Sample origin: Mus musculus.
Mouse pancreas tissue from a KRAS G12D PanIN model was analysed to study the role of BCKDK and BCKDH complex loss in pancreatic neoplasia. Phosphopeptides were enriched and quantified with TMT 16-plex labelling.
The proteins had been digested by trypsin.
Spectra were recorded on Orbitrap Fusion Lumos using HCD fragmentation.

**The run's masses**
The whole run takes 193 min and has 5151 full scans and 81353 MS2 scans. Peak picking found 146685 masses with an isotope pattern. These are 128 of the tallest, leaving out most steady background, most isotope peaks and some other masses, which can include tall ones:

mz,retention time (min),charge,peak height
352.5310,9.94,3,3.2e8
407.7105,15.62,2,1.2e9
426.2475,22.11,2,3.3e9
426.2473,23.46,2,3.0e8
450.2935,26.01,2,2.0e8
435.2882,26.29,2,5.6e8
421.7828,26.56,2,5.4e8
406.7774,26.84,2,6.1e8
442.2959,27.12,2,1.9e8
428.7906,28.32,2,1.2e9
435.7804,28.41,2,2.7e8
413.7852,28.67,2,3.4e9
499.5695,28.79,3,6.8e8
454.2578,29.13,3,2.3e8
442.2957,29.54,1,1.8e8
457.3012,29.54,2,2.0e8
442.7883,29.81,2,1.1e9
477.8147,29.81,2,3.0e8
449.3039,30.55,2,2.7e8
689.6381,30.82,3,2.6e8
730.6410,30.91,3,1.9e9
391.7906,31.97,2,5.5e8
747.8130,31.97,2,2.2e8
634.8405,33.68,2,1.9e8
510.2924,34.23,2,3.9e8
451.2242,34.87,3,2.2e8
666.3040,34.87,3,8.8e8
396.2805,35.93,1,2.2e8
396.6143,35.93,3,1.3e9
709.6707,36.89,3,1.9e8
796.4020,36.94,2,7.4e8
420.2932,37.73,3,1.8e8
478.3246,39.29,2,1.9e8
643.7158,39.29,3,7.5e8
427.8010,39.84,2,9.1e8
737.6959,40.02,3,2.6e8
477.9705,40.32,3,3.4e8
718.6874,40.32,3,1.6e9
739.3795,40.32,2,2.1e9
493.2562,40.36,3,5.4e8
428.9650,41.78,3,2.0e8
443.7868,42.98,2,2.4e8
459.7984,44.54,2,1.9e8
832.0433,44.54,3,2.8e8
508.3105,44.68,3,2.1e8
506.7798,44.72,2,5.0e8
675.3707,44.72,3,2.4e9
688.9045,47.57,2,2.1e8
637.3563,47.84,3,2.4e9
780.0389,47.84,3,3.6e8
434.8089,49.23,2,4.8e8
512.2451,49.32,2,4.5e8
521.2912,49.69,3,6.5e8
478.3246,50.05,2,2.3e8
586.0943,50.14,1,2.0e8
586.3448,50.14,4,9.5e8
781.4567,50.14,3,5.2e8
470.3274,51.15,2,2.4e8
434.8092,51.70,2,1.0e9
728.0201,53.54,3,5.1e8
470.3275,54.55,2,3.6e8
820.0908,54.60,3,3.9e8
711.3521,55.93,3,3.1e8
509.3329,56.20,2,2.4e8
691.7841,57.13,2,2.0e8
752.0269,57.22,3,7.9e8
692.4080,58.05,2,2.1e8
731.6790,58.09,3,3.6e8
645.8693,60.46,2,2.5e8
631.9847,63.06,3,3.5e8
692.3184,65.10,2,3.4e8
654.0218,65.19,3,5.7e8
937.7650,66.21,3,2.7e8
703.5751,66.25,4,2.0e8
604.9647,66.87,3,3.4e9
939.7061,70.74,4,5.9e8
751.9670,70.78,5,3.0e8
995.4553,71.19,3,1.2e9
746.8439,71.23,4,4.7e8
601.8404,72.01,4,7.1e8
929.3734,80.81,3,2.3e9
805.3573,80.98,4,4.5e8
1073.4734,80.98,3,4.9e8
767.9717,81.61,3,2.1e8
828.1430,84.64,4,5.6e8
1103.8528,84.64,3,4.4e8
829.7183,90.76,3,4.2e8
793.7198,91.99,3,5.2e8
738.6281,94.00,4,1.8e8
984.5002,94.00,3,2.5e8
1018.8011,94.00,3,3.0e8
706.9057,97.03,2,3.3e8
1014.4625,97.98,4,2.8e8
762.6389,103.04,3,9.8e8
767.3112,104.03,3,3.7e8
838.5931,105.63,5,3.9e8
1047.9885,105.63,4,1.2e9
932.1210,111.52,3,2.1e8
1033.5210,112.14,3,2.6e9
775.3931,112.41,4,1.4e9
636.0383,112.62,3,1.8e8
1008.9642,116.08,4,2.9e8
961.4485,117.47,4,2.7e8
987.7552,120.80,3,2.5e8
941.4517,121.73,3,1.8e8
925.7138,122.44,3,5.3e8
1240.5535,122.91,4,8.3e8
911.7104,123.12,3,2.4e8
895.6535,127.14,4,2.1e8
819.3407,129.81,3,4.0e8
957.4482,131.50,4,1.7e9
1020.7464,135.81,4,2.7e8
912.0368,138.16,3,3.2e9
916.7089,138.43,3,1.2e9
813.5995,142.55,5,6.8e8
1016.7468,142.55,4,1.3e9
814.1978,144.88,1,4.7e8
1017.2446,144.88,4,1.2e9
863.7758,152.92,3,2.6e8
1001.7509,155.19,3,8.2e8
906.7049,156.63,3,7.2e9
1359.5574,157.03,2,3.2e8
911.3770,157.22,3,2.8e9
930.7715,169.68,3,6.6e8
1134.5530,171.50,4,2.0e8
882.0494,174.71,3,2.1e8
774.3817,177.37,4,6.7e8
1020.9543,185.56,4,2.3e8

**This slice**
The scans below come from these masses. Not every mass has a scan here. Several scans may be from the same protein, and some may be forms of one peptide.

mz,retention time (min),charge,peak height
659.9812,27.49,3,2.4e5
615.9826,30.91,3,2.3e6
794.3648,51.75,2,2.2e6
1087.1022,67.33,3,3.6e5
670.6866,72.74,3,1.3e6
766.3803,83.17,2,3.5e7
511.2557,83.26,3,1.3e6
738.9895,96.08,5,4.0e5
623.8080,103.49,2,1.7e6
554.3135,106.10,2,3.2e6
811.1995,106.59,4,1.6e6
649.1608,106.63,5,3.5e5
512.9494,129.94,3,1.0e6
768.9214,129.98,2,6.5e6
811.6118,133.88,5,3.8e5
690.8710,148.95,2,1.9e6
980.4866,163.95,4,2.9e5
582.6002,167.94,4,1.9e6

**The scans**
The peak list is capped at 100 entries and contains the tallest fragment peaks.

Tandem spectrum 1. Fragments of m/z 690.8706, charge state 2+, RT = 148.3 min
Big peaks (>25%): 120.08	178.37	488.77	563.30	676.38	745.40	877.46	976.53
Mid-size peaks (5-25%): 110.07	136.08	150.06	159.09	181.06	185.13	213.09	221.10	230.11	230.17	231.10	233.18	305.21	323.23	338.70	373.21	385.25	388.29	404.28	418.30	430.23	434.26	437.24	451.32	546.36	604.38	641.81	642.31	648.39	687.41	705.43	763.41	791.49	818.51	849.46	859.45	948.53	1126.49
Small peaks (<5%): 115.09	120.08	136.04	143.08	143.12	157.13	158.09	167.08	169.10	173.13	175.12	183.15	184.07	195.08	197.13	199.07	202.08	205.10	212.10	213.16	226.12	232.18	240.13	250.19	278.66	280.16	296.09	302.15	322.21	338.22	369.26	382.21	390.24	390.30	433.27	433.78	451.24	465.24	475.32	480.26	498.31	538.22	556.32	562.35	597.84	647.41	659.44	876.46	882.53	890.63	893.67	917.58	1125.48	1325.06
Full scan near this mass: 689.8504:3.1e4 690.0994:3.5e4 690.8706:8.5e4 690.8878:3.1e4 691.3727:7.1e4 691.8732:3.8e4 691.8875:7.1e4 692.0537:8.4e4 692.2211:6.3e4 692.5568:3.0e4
Peak labels: 150.06: y1 +M; 221.10: y2 +A; 434.26: b1 +[TMTpro]-E; 563.30: b2 +E; 676.38: b3 +L; 763.41: b4 +S; 877.46: b5 +N; 976.53: b6 +V; 745.40: b4-H2O; 859.45: b5-H2O; 648.39: a3; 849.46: a5; 948.53: a6; 305.21: intact tag
Best match: [TMTpro]-EELSNVLAAM
Reliability: almost certain

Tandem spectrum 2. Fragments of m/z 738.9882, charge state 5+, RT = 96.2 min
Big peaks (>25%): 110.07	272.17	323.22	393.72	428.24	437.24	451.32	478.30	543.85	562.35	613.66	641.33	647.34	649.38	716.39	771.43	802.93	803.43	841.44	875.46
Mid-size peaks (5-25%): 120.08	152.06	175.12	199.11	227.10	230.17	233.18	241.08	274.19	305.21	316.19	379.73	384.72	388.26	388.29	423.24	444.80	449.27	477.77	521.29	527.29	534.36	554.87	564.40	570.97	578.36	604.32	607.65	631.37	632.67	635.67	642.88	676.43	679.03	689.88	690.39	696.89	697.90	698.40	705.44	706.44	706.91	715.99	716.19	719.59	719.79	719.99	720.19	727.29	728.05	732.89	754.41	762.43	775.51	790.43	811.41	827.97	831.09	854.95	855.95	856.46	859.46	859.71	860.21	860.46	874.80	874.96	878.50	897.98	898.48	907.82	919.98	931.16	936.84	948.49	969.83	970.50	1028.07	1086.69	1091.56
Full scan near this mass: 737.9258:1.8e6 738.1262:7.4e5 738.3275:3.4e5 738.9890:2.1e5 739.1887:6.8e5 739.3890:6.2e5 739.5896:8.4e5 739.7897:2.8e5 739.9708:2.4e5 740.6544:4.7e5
Peak labels: 175.12: y1 +R; 689.88: y10 2+; 754.41: y11 2+ +E; 802.93: y12 2+ +P; 874.96: y14 2+ +GS; 948.49: y15 2+ +F; 632.67: y15 3+; 478.30: b3 2+ +[TMTpro]-SMK[TMTpro]; 696.89: b8 2+; 841.44: b11 2+ +SSD; 897.98: b12 2+ +L; 120.08: F immonium; 305.21: intact tag; 690.39: y10 2+ 13C; 803.43: y12 2+ 13C; 875.46: y14 2+ 13C; 898.48: b12 2+ 13C
Best match: [TMTpro]-SMK[TMTpro]PPGGESSDLFGSPEEGISSSK[TMTpro]PNR at M+1
Reliability: more likely than not

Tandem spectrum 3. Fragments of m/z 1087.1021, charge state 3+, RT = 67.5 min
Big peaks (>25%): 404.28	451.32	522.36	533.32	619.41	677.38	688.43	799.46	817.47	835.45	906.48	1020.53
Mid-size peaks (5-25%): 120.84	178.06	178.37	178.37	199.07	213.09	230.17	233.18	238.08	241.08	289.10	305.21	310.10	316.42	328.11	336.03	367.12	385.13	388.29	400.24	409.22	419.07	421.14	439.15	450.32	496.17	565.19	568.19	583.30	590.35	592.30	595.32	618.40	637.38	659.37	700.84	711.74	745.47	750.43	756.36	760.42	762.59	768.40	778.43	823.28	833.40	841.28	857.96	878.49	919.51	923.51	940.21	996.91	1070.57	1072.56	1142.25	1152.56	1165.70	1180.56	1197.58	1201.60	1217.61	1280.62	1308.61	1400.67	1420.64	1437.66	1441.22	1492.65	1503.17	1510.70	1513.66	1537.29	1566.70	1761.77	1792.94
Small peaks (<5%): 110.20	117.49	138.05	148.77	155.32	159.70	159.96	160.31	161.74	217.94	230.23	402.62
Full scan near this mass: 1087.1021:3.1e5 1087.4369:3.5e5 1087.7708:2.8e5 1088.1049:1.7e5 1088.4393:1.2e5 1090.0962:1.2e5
Peak labels: 451.32: y1 +K[TMTpro]; 522.36: y2 +A; 619.41: y3 +P; 404.28: b1 +[TMTpro]-V; 533.32: b2 +E; 590.35: b3 +G; 677.38: b4 +S; 778.43: b5 +T; 835.45: b6 +G; 906.48: b7 +A; 1020.53: b8 +N; 1180.56: b9 +C[Carbamidomethyl]; 1308.61: b10 +Q; 1437.66: b11 +E; 1566.70: b12 +E; 688.43: y4-H3PO4; 768.40: y4-H2O; 817.47: y5-H3PO4; 659.37: b4-H2O; 760.42: b5-H2O; 1420.64: b11-NH3; 750.43: a5; 878.49: a7; 1152.56: a9; 1280.62: a10; 289.10: internal C[Carbamidomethyl]Q; 305.21: intact tag
Best match: [TMTpro]-VEGSTGANC[Carbamidomethyl]QEES[Phospho]EES[Phospho]GEES[Phospho]PAK[TMTpro]
Reliability: highly likely

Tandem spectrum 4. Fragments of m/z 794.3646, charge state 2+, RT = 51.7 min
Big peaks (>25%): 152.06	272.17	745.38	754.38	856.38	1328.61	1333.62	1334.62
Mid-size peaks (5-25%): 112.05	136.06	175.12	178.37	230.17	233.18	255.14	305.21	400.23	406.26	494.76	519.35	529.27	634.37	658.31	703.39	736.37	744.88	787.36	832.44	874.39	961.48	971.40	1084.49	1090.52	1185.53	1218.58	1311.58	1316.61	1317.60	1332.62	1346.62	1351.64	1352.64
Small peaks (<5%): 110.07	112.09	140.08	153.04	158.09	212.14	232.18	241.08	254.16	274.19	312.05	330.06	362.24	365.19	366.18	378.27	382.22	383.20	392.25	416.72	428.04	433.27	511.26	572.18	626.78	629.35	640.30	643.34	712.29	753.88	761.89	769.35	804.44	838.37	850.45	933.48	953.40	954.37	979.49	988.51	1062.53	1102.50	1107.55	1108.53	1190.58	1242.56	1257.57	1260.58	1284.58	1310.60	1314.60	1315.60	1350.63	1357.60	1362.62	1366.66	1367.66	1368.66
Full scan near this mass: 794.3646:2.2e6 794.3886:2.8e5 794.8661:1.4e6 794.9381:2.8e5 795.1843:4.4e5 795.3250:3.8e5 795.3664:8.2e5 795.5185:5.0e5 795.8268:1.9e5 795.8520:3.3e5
Peak labels: 175.12: y1 +R; 272.17: y2 +P; 400.23: y3 +Q; 529.27: y4 +E; 658.31: y5 +E; 787.36: y6 +E; 406.26: b1 +[TMTpro]-T; 519.35: b2 +L; 634.37: b3 +D; 158.09: y1-NH3; 254.16: y2-H2O; 255.14: y2-NH3; 382.22: y3-H2O; 383.20: y3-NH3; 511.26: y4-H2O; 640.30: y5-H2O; 769.35: y6-H2O; 856.38: y7-H3PO4; 971.40: y8-H3PO4; 1084.49: y9-H3PO4; 703.39: b4-H3PO4; 832.44: b5-H3PO4; 961.48: b6-H3PO4; 1090.52: b7-H3PO4; 1218.58: b8-H3PO4; 378.27: a1; 745.38: prec-H3PO4 2+; 112.09: R-NH3 immonium; 305.21: intact tag
Best match: [TMTpro]-TLDS[Phospho]EEEQPR
Reliability: almost certain

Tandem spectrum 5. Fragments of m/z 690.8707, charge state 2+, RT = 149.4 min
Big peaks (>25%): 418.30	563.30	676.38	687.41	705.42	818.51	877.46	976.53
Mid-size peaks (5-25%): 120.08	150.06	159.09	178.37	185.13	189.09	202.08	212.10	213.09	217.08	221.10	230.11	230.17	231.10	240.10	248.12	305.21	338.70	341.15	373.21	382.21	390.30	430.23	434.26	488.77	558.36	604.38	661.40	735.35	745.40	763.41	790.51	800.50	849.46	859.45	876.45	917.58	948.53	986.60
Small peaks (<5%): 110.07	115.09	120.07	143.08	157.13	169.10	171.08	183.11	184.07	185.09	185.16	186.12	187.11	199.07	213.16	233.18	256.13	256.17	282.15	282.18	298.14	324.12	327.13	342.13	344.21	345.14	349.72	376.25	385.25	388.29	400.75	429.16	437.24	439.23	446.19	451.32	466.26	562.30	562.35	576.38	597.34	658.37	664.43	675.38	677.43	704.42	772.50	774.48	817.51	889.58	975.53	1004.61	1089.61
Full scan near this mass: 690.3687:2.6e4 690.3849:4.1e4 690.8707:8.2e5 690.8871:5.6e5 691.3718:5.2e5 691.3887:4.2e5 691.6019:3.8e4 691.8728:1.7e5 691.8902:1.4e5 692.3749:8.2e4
Same precursor as scan 1. Recurring here: that scan's b1, b2, b3, b4, b5, b6, y1 and y2.
Peak labels: 150.06: y1 +M; 221.10: y2 +A; 434.26: b1 +[TMTpro]-E; 563.30: b2 +E; 676.38: b3 +L; 763.41: b4 +S; 877.46: b5 +N; 976.53: b6 +V; 1089.61: b7 +L; 658.37: b3-H2O; 745.40: b4-H2O; 859.45: b5-H2O; 849.46: a5; 948.53: a6; 256.17: internal LAA; 305.21: intact tag
Best match: [TMTpro]-EELSNVLAAM
Reliability: almost certain

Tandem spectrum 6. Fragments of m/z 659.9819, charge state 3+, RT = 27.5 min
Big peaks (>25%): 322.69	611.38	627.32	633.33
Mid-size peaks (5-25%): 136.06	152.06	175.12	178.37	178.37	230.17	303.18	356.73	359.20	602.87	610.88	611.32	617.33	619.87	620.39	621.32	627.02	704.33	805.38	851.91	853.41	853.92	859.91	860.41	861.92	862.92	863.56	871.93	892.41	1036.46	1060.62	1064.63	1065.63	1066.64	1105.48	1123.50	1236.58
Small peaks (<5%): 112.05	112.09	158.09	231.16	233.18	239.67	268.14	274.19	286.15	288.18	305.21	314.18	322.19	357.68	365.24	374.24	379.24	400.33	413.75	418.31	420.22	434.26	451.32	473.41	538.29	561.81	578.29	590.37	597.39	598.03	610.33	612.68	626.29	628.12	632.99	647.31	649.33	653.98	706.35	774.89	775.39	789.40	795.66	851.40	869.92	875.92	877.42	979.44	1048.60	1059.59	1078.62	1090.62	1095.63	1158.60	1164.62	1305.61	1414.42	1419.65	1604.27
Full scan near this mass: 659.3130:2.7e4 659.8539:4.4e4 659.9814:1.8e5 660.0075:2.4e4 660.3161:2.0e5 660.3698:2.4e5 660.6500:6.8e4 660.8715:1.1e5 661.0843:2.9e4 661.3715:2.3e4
Peak labels: 175.12: y1 +R; 303.18: y2 +Q; 647.31: y5 +SQE; 704.33: y6 +G; 805.38: y7 +T; 892.41: y8 +S; 979.44: y9 +S; 1036.46: y10 +G; 1123.50: y11 +S; 1236.58: y12 +L; 231.16: b1 2+ +[TMTpro]-R; 288.18: b2 2+ +N; 158.09: y1-NH3; 286.15: y2-NH3; 1105.48: y11-H2O; 1305.61: y13-H3PO4; 1419.65: y14-H3PO4; 322.69: b3-H3PO4 2+; 379.24: b4-H3PO4 2+; 538.29: b8-H3PO4 2+; 617.33: b10-H3PO4 2+; 789.40: b13-H3PO4 2+; 627.32: prec-H3PO4 3+; 653.98: prec-H2O 3+; 112.09: R-NH3 immonium; 305.21: intact tag
Best match: [TMTpro]-RNS[Phospho]LSGSSTGSQEQR
Reliability: almost certain

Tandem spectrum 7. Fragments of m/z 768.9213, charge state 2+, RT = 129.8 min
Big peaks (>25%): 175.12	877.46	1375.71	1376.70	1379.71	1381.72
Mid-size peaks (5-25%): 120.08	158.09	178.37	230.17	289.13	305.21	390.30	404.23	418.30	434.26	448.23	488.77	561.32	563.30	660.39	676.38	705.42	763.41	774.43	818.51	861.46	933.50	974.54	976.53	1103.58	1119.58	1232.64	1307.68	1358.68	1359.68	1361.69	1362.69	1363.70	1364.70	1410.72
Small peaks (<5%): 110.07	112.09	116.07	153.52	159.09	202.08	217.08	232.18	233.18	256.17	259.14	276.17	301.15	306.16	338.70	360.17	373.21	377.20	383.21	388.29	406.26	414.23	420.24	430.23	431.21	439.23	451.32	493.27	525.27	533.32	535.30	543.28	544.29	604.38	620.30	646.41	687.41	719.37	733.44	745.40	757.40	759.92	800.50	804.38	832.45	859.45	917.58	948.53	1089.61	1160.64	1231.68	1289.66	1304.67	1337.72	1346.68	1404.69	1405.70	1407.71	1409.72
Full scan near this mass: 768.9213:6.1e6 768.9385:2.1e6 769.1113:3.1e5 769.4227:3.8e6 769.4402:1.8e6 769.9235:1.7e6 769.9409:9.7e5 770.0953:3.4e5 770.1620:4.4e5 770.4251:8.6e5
Relative to scan 5, the neutral mass is about 156.10 Da heavier. Recurring here: that scan's b1, b2, b3, b4, b5, b6 and b7. Moved by the same mass: that scan's y1 to 306.16 (y2 here), y2 to 377.20 (y3 here).
Peak labels: 175.12: y1 +R; 306.16: y2 +M; 377.20: y3 +A; 448.23: y4 +A; 561.32: y5 +L; 660.39: y6 +V; 774.43: y7 +N; 861.46: y8 +S; 974.54: y9 +L; 1103.58: y10 +E; 434.26: b1 +[TMTpro]-E; 563.30: b2 +E; 676.38: b3 +L; 763.41: b4 +S; 877.46: b5 +N; 976.53: b6 +V; 1089.61: b7 +L; 1160.64: b8 +A; 1231.68: b9 +A; 158.09: y1-NH3; 289.13: y2-NH3; 360.17: y3-NH3; 431.21: y4-NH3; 544.29: y5-NH3; 757.40: y7-NH3; 745.40: b4-H2O; 859.45: b5-H2O; 406.26: a1; 535.30: a2; 948.53: a6; 759.92: prec-H2O 2+; 256.17: internal LAA; 301.15: internal SNV; 414.23: internal LSNV; 112.09: R-NH3 immonium; 305.21: intact tag
Best match: [TMTpro]-EELSNVLAAMR
Reliability: almost certain
Probable second peptide in the scan: [TMTpro]-LWTLVSEQTR/2 at m/z 768.94, with 276.17: y2; 404.23: y3; 604.38: b2; 620.30: y5; 705.42: b3; 719.37: y6; 818.51: b4; 832.45: y7; 917.58: b5; 933.50: y8; 1119.58: y9

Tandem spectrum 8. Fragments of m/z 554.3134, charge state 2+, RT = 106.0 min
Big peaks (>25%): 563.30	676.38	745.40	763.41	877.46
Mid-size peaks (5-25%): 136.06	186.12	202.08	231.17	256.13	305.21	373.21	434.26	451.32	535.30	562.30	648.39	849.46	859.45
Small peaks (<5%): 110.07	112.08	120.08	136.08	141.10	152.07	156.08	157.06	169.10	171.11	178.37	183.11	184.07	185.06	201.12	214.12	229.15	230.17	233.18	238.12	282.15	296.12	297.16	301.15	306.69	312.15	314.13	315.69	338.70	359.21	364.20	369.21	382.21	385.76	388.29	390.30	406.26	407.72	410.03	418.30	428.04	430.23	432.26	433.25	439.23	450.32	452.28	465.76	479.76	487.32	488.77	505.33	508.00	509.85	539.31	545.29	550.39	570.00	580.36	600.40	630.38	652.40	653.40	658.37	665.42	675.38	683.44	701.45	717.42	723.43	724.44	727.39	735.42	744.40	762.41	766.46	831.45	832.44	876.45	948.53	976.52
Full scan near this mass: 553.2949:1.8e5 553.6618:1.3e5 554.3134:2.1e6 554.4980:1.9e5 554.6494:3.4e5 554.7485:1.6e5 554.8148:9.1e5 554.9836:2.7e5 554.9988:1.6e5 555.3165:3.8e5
Relative to scan 1, this peptide measures about 273.11 Da lighter. Recurring here: scan 1's b1, b2, b3, b4, b5 and b6.
Peak labels: 231.17: y2 +VL; 434.26: b1 +[TMTpro]-E; 563.30: b2 +E; 676.38: b3 +L; 763.41: b4 +S; 877.46: b5 +N; 976.52: b6 +V; 545.29: b2-H2O; 658.37: b3-H2O; 745.40: b4-H2O; 859.45: b5-H2O; 406.26: a1; 535.30: a2; 648.39: a3; 735.42: a4; 849.46: a5; 948.53: a6; 183.11: internal LS-H2O; 184.07: internal SN-H2O; 186.12: internal NV-CO; 201.12: internal LS; 202.08: internal SN; 214.12: internal NV; 301.15: internal SNV; 305.21: intact tag
Best match: [TMTpro]-EELSNVL
Reliability: almost certain

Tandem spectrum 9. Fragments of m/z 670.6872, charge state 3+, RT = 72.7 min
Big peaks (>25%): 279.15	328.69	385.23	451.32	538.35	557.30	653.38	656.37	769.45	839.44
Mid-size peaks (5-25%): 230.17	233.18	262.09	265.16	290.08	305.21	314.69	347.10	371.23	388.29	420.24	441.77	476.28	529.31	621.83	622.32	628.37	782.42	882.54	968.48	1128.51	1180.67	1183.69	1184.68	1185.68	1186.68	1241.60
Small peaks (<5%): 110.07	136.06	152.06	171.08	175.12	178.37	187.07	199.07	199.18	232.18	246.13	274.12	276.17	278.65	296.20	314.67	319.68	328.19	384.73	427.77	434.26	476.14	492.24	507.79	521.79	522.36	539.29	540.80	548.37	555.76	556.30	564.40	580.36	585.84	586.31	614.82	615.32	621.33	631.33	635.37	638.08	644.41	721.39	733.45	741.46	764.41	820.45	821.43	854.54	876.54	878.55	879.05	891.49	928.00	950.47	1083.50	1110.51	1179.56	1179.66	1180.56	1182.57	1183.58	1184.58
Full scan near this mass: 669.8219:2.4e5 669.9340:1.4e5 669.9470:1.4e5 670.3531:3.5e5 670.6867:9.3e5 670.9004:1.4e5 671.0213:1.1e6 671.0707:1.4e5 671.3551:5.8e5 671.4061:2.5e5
Peak labels: 451.32: y1 +K[TMTpro]; 538.35: y2 +S; 653.38: y3 +D; 782.42: y4 +E; 839.44: y5 +G; 968.48: y6 +E; 1128.51: y7 +C[Carbamidomethyl]; 1241.60: y8 +L; 420.24: b1 +[TMTpro]-D; 557.30: b2 +H; 279.15: b2 2+; 656.37: b3 +V; 328.69: b3 2+; 769.45: b4 +L; 385.23: b4 2+; 882.54: b5 +L; 441.77: b5 2+; 521.79: b6 2+ +C[Carbamidomethyl]; 586.31: b7 2+ +E; 614.82: b8 2+ +G; 635.37: y3-H2O; 764.41: y4-H2O; 821.43: y5-H2O; 950.47: y6-H2O; 1110.51: y7-H2O; 555.76: y7-H2O 2+; 539.29: b2-H2O; 319.68: b3-H2O 2+; 529.31: a2; 628.37: a3; 741.46: a4; 854.54: a5; 187.07: internal EG; 246.13: internal LC[Carbamidomethyl]-CO; 262.09: internal C[Carbamidomethyl]E-CO; 274.12: internal LC[Carbamidomethyl]; 290.08: internal C[Carbamidomethyl]E; 347.10: internal C[Carbamidomethyl]EG; 476.14: internal C[Carbamidomethyl]EGE; 110.07: H immonium; 305.21: intact tag; 615.32: b8 2+ 13C
Best match: [TMTpro]-DHVLLC[Carbamidomethyl]EGEDSK[TMTpro]
Reliability: almost certain

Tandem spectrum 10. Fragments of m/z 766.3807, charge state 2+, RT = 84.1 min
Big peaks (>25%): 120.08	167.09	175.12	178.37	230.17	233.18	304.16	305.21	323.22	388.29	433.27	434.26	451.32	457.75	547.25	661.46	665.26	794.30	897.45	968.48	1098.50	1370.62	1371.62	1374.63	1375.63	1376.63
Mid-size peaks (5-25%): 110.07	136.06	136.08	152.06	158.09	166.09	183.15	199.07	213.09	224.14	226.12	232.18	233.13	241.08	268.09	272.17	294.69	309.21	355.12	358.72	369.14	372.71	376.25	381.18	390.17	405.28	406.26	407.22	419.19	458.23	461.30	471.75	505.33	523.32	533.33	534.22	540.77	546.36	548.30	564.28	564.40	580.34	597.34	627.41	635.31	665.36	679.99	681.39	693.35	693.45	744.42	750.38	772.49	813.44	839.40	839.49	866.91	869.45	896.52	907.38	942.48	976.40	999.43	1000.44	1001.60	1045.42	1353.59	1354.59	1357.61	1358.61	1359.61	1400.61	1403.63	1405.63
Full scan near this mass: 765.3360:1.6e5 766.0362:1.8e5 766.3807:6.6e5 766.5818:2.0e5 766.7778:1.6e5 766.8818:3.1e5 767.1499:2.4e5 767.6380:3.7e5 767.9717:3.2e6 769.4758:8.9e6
Peak labels: 175.12: y1 +R; 304.16: y2 +E; 564.28: y4 +PY; 635.31: y5 +A; 839.40: y7 +GF; 999.43: y8 +C[Carbamidomethyl]; 1098.50: y9 +V; 434.26: b1 +[TMTpro]-E; 533.33: b2 +V; 693.35: b3 +C[Carbamidomethyl]; 750.38: b4 +G; 897.45: b5 +F; 968.48: b6 +A; 158.09: y1-NH3; 547.25: y4-NH3; 406.26: a1; 505.33: a2; 665.36: a3; 869.45: a5; 390.17: internal PYE; 120.08: F immonium; 136.08: Y immonium; 305.21: intact tag; 1000.44: y8 13C
Best match: [TMTpro]-EVC[Carbamidomethyl]GFAPYER
Reliability: almost certain

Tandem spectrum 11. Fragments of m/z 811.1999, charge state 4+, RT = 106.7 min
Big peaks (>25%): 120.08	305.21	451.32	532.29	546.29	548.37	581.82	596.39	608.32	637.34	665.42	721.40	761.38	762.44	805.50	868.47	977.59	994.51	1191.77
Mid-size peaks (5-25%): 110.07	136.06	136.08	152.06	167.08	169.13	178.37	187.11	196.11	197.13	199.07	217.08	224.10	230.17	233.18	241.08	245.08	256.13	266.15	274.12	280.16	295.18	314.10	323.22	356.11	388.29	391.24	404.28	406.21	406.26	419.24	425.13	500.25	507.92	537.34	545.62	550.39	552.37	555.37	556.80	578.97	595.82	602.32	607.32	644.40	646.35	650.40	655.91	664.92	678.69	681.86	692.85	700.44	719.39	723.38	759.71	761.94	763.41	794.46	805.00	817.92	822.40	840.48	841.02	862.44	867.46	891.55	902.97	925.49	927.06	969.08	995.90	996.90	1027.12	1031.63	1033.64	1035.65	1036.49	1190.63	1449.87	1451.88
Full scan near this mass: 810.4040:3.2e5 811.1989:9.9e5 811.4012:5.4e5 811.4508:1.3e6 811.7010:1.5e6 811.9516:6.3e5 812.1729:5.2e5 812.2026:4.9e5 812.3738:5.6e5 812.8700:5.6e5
Peak labels: 451.32: y1 +K[TMTpro]; 548.37: y2 +P; 1191.77: y5 +PNK[TMTpro]; 596.39: y5 2+; 664.92: y6 2+ +H; 700.44: y7 2+ +A; 805.50: y9 2+ +PL; 537.34: y9 3+; 841.02: y10 2+ +A; 891.55: y11 2+ +T; 927.06: y12 2+ +A; 977.59: y13 2+ +T; 1027.12: y14 2+ +V; 406.26: b1 +[TMTpro]-T; 608.32: b3 +SD; 721.40: b4 +I; 868.47: b5 +F; 925.49: b6 +G; 994.51: b7-H3PO4; 1190.63: b9-H3PO4; 840.48: a5; 169.13: internal PV-CO; 197.13: internal PV; 419.24: internal PLAH; 644.40: internal PNK[TMTpro]; 110.07: H immonium; 120.08: F immonium; 305.21: intact tag
Best match: [TMTpro]-TSDIFGS[Phospho]PVTATAPLAHPNK[TMTpro]PK[TMTpro]
Reliability: almost certain

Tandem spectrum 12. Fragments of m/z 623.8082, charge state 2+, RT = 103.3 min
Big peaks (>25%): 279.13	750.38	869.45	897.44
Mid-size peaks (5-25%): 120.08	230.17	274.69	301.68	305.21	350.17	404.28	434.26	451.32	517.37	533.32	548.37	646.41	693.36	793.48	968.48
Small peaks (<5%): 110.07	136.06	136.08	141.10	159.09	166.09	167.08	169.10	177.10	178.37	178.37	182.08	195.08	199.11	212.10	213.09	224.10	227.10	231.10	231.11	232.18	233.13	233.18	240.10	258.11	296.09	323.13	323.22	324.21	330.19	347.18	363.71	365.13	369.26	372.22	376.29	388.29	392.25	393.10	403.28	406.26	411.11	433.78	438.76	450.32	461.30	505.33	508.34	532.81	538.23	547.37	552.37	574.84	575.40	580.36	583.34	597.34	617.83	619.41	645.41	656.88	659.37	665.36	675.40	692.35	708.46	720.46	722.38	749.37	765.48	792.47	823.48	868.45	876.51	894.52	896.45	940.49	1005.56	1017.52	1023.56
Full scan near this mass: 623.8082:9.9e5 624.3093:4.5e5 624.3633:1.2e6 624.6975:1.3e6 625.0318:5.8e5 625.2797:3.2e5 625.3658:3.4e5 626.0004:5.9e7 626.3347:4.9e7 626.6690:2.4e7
Relative to scan 10, the neutral mass is about 285.14 Da lighter. The peaks in common include that scan's b1, b2, b3, b4, b5 and b6. Shifted by that mass: scan 10's y4 to 279.13 (y2 here), y5 to 350.17 (y3 here).
Peak labels: 182.08: y1 +Y; 279.13: y2 +P; 350.17: y3 +A; 434.26: b1 +[TMTpro]-E; 533.32: b2 +V; 693.36: b3 +C[Carbamidomethyl]; 750.38: b4 +G; 897.44: b5 +F; 968.48: b6 +A; 406.26: a1; 505.33: a2; 665.36: a3; 722.38: a4; 869.45: a5; 940.49: a6; 141.10: internal AP-CO; 169.10: internal AP; 365.13: internal C[Carbamidomethyl]GF; 120.08: F immonium; 136.08: Y immonium; 305.21: intact tag
Best match: [TMTpro]-EVC[Carbamidomethyl]GFAPY
Reliability: almost certain

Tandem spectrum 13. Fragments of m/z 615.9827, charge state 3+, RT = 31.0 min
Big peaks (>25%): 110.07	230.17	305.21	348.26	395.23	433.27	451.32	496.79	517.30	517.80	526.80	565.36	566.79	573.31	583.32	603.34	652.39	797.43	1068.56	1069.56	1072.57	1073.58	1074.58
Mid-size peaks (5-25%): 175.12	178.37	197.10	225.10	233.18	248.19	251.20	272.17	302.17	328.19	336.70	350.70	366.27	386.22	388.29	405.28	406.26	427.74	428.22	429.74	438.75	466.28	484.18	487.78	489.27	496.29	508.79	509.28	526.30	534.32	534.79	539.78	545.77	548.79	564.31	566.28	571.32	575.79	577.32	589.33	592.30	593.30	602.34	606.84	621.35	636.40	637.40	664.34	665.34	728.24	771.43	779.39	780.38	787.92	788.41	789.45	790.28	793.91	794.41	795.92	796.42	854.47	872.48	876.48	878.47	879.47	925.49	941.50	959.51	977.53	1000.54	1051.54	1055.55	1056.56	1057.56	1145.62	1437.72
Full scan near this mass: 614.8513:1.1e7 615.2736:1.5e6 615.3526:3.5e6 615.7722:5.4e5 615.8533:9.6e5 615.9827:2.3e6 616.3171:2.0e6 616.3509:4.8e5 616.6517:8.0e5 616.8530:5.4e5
Peak labels: 451.32: y1 +K[TMTpro]; 565.36: y2 +N; 652.39: y3 +S; 789.45: y4 +H; 395.23: y4 2+; 876.48: y5 +S; 438.75: y5 2+; 977.53: y6 +T; 489.27: y6 2+; 1145.62: y8 +PA; 573.31: y8 2+; 406.26: b1 +[TMTpro]-T; 534.32: b2 +Q; 386.22: y4-H2O 2+; 429.74: y5-H2O 2+; 564.31: y8-H2O 2+; 517.30: b2-NH3; 603.34: b3-H3PO4; 771.43: b5-H3PO4; 872.48: b6-H3PO4; 959.51: b7-H3PO4; 548.79: b8-H3PO4 2+; 592.30: b9-H3PO4 2+; 583.32: prec-H3PO4 3+; 110.07: H immonium; 305.21: intact tag
Best match: [TMTpro]-TQS[Phospho]PATSHSNK[TMTpro]
Reliability: almost certain

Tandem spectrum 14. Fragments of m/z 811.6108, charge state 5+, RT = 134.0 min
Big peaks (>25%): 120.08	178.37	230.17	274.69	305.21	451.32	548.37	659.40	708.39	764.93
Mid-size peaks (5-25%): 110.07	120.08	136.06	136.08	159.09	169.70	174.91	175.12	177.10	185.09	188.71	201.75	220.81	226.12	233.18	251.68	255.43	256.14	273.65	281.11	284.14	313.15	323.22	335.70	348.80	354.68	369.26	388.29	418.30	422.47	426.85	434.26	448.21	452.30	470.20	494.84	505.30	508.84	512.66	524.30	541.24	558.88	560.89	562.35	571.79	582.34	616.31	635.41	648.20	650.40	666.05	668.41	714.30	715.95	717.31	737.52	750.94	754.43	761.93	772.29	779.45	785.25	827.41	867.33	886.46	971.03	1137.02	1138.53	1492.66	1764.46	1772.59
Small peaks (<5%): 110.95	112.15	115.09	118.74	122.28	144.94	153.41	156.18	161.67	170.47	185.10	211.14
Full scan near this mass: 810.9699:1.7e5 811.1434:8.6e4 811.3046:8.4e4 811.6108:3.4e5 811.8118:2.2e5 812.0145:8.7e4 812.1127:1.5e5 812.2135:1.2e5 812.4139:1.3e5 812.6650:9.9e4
Peak labels: 451.32: y1 +K[TMTpro]; 548.37: y2 +P; 274.69: y2 2+; 635.41: y3 +S; 779.45: y5 +SG; 737.52: b1 +[TMTpro]-K[TMTpro]; 369.26: b1 2+; 708.39: b7 2+; 764.93: b8 2+ +L; 452.30: b3-H3PO4 2+; 508.84: b4-H3PO4 2+; 659.40: b7-H3PO4 2+; 715.95: b8-H3PO4 2+; 313.15: internal SPQ; 470.20: internal PWEG; 541.24: internal PWEGA; 120.08: F immonium; 159.09: W immonium; 305.21: intact tag
Best match: [TMTpro]-K[TMTpro]PS[Phospho]LVSDLPWEGASPQSPSFSGSEDSGSPK[TMTpro] at M+1
Reliability: highly likely

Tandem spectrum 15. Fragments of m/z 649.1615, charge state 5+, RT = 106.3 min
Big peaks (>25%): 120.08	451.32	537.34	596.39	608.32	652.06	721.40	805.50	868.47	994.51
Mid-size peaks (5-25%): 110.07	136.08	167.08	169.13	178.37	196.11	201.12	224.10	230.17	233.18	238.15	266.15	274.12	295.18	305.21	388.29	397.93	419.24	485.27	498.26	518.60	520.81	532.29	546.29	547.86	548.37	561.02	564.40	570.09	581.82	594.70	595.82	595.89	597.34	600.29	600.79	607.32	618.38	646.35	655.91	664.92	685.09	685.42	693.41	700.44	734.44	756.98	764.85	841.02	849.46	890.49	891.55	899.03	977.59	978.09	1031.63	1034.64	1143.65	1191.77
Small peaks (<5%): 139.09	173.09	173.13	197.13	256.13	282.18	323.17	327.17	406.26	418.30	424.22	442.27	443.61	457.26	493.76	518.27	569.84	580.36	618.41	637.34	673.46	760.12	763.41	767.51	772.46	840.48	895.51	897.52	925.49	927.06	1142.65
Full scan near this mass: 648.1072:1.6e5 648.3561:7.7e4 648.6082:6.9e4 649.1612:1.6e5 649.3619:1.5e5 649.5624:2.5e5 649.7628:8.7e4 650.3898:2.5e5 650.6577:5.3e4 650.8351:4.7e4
The same neutral mass as scan 11, in a different charge state and at about the same time. Recurring here: that scan's y6 2+, y7 2+, y9 2+, y9 3+, y10 2+, y11 2+, y12 2+ and y13 2+.
Peak labels: 451.32: y1 +K[TMTpro]; 548.37: y2 +P; 547.86: y4 2+ +NK[TMTpro]; 1191.77: y5 +P; 596.39: y5 2+; 397.93: y5 3+; 664.92: y6 2+ +H; 443.61: y6 3+; 700.44: y7 2+ +A; 756.98: y8 2+ +L; 805.50: y9 2+ +P; 537.34: y9 3+; 841.02: y10 2+ +A; 561.02: y10 3+; 891.55: y11 2+ +T; 594.70: y11 3+; 927.06: y12 2+ +A; 618.38: y12 3+; 977.59: y13 2+ +T; 652.06: y13 3+; 685.09: y14 3+ +V; 406.26: b1 +[TMTpro]-T; 608.32: b3 +SD; 721.40: b4 +I; 868.47: b5 +F; 925.49: b6 +G; 994.51: b7-H3PO4; 693.41: a4; 840.48: a5; 169.13: internal PV-CO; 173.09: internal TA; 173.13: internal VT-CO; 197.13: internal PV; 201.12: internal VT; 282.18: internal APL; 419.24: internal PLAH; 110.07: H immonium; 120.08: F immonium; 305.21: intact tag; 685.42: y14 3+ 13C; 978.09: y13 2+ 13C
Best match: [TMTpro]-TSDIFGS[Phospho]PVTATAPLAHPNK[TMTpro]PK[TMTpro]
Reliability: almost certain

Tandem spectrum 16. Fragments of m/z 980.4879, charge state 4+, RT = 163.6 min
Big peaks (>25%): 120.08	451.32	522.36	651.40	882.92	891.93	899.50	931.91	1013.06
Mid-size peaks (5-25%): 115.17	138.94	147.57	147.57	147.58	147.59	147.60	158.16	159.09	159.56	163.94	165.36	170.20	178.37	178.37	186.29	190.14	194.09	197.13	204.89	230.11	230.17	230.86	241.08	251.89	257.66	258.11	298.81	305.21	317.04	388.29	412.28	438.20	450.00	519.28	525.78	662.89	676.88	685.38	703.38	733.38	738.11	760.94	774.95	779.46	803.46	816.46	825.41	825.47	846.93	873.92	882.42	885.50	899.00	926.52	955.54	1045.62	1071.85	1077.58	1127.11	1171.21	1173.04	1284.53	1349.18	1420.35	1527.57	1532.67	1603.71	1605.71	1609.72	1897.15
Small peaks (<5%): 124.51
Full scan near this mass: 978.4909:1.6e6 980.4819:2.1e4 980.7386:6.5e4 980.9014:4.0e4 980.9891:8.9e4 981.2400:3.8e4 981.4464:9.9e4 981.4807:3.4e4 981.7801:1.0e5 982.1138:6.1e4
Peak labels: 451.32: y1 +K[TMTpro]; 522.36: y2 +A; 651.40: y3 +E; 779.46: y4 +Q; 926.52: y5 +F; 733.38: b4; 676.88: b10 2+; 774.95: b12 2+ +PV; 825.47: b13 2+ +T; 899.00: b14 2+ +F; 955.54: b15 2+ +I; 1013.06: b16 2+ +D; 1077.58: b17 2+ +E; 1127.11: b18 2+ +V; 816.46: b13-H2O 2+; 120.08: F immonium; 305.21: intact tag; 899.50: b14 2+ 13C
Best match: [TMTpro]-NGQEPVRPGLPVTFIDEVDS[Phospho]EEEAFQEAK[TMTpro]
Reliability: almost certain

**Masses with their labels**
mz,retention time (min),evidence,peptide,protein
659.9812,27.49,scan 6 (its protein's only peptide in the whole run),[TMTpro]-RNS[Phospho]LSGSSTGSQEQR,Wnk4 (rests on one peptide)
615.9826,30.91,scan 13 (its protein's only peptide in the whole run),[TMTpro]-TQS[Phospho]PATSHSNK[TMTpro],Zcchc7 (rests on one peptide)
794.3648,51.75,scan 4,[TMTpro]-TLDS[Phospho]EEEQPR,Hirip3
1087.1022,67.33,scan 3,[TMTpro]-VEGSTGANC[Carbamidomethyl]QEES[Phospho]EES[Phospho]GEES[Phospho]PAK[TMTpro],Hirip3
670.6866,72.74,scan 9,[TMTpro]-DHVLLC[Carbamidomethyl]EGEDSK[TMTpro],Jpt2
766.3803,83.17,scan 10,[TMTpro]-EVC[Carbamidomethyl]GFAPYER,Rpl36
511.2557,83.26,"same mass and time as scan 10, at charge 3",[TMTpro]-EVC[Carbamidomethyl]GFAPYER,Rpl36
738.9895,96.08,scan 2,[TMTpro]-SMK[TMTpro]PPGGESSDLFGSPEEGISSSK[TMTpro]PNR at M+1 (uncertain),"Jpt2, if the peptide is right"
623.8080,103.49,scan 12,[TMTpro]-EVC[Carbamidomethyl]GFAPY,Rpl36
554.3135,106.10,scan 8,[TMTpro]-EELSNVL,Rpl36
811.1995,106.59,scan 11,[TMTpro]-TSDIFGS[Phospho]PVTATAPLAHPNK[TMTpro]PK[TMTpro],Jpt2
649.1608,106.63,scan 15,[TMTpro]-TSDIFGS[Phospho]PVTATAPLAHPNK[TMTpro]PK[TMTpro],Jpt2
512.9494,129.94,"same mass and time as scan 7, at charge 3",[TMTpro]-EELSNVLAAMR,Rpl36
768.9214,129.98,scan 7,[TMTpro]-EELSNVLAAMR,Rpl36
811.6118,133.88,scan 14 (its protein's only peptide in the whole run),[TMTpro]-K[TMTpro]PS[Phospho]LVSDLPWEGASPQSPSFSGSEDSGSPK[TMTpro] at M+1,Sntb2 (rests on one peptide)
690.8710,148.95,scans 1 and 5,[TMTpro]-EELSNVLAAM,Rpl36
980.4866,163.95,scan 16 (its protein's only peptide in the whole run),[TMTpro]-NGQEPVRPGLPVTFIDEVDS[Phospho]EEEAFQEAK[TMTpro],Tprn (rests on one peptide)
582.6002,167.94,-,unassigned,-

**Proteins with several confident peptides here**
- Scans 1, 5, 7, 8, 10 and 12: 5 peptides of Large ribosomal subunit protein eL36 (Rpl36, P47964). These scans cover residues 46-55 and 88-98 of its 105 residues.
- Scans 3 and 4: 2 peptides of HIRA-interacting protein 3 (Hirip3, Q8BLH7). These scans cover residues 219-241 and 572-581 of its 601 residues.
- Scans 9, 11 and 15: 2 peptides of Jupiter microtubule associated homolog 2 (Jpt2, Q6PGH2). These scans cover residues 91-124 of its 190 residues. Scan 2 may belong here too.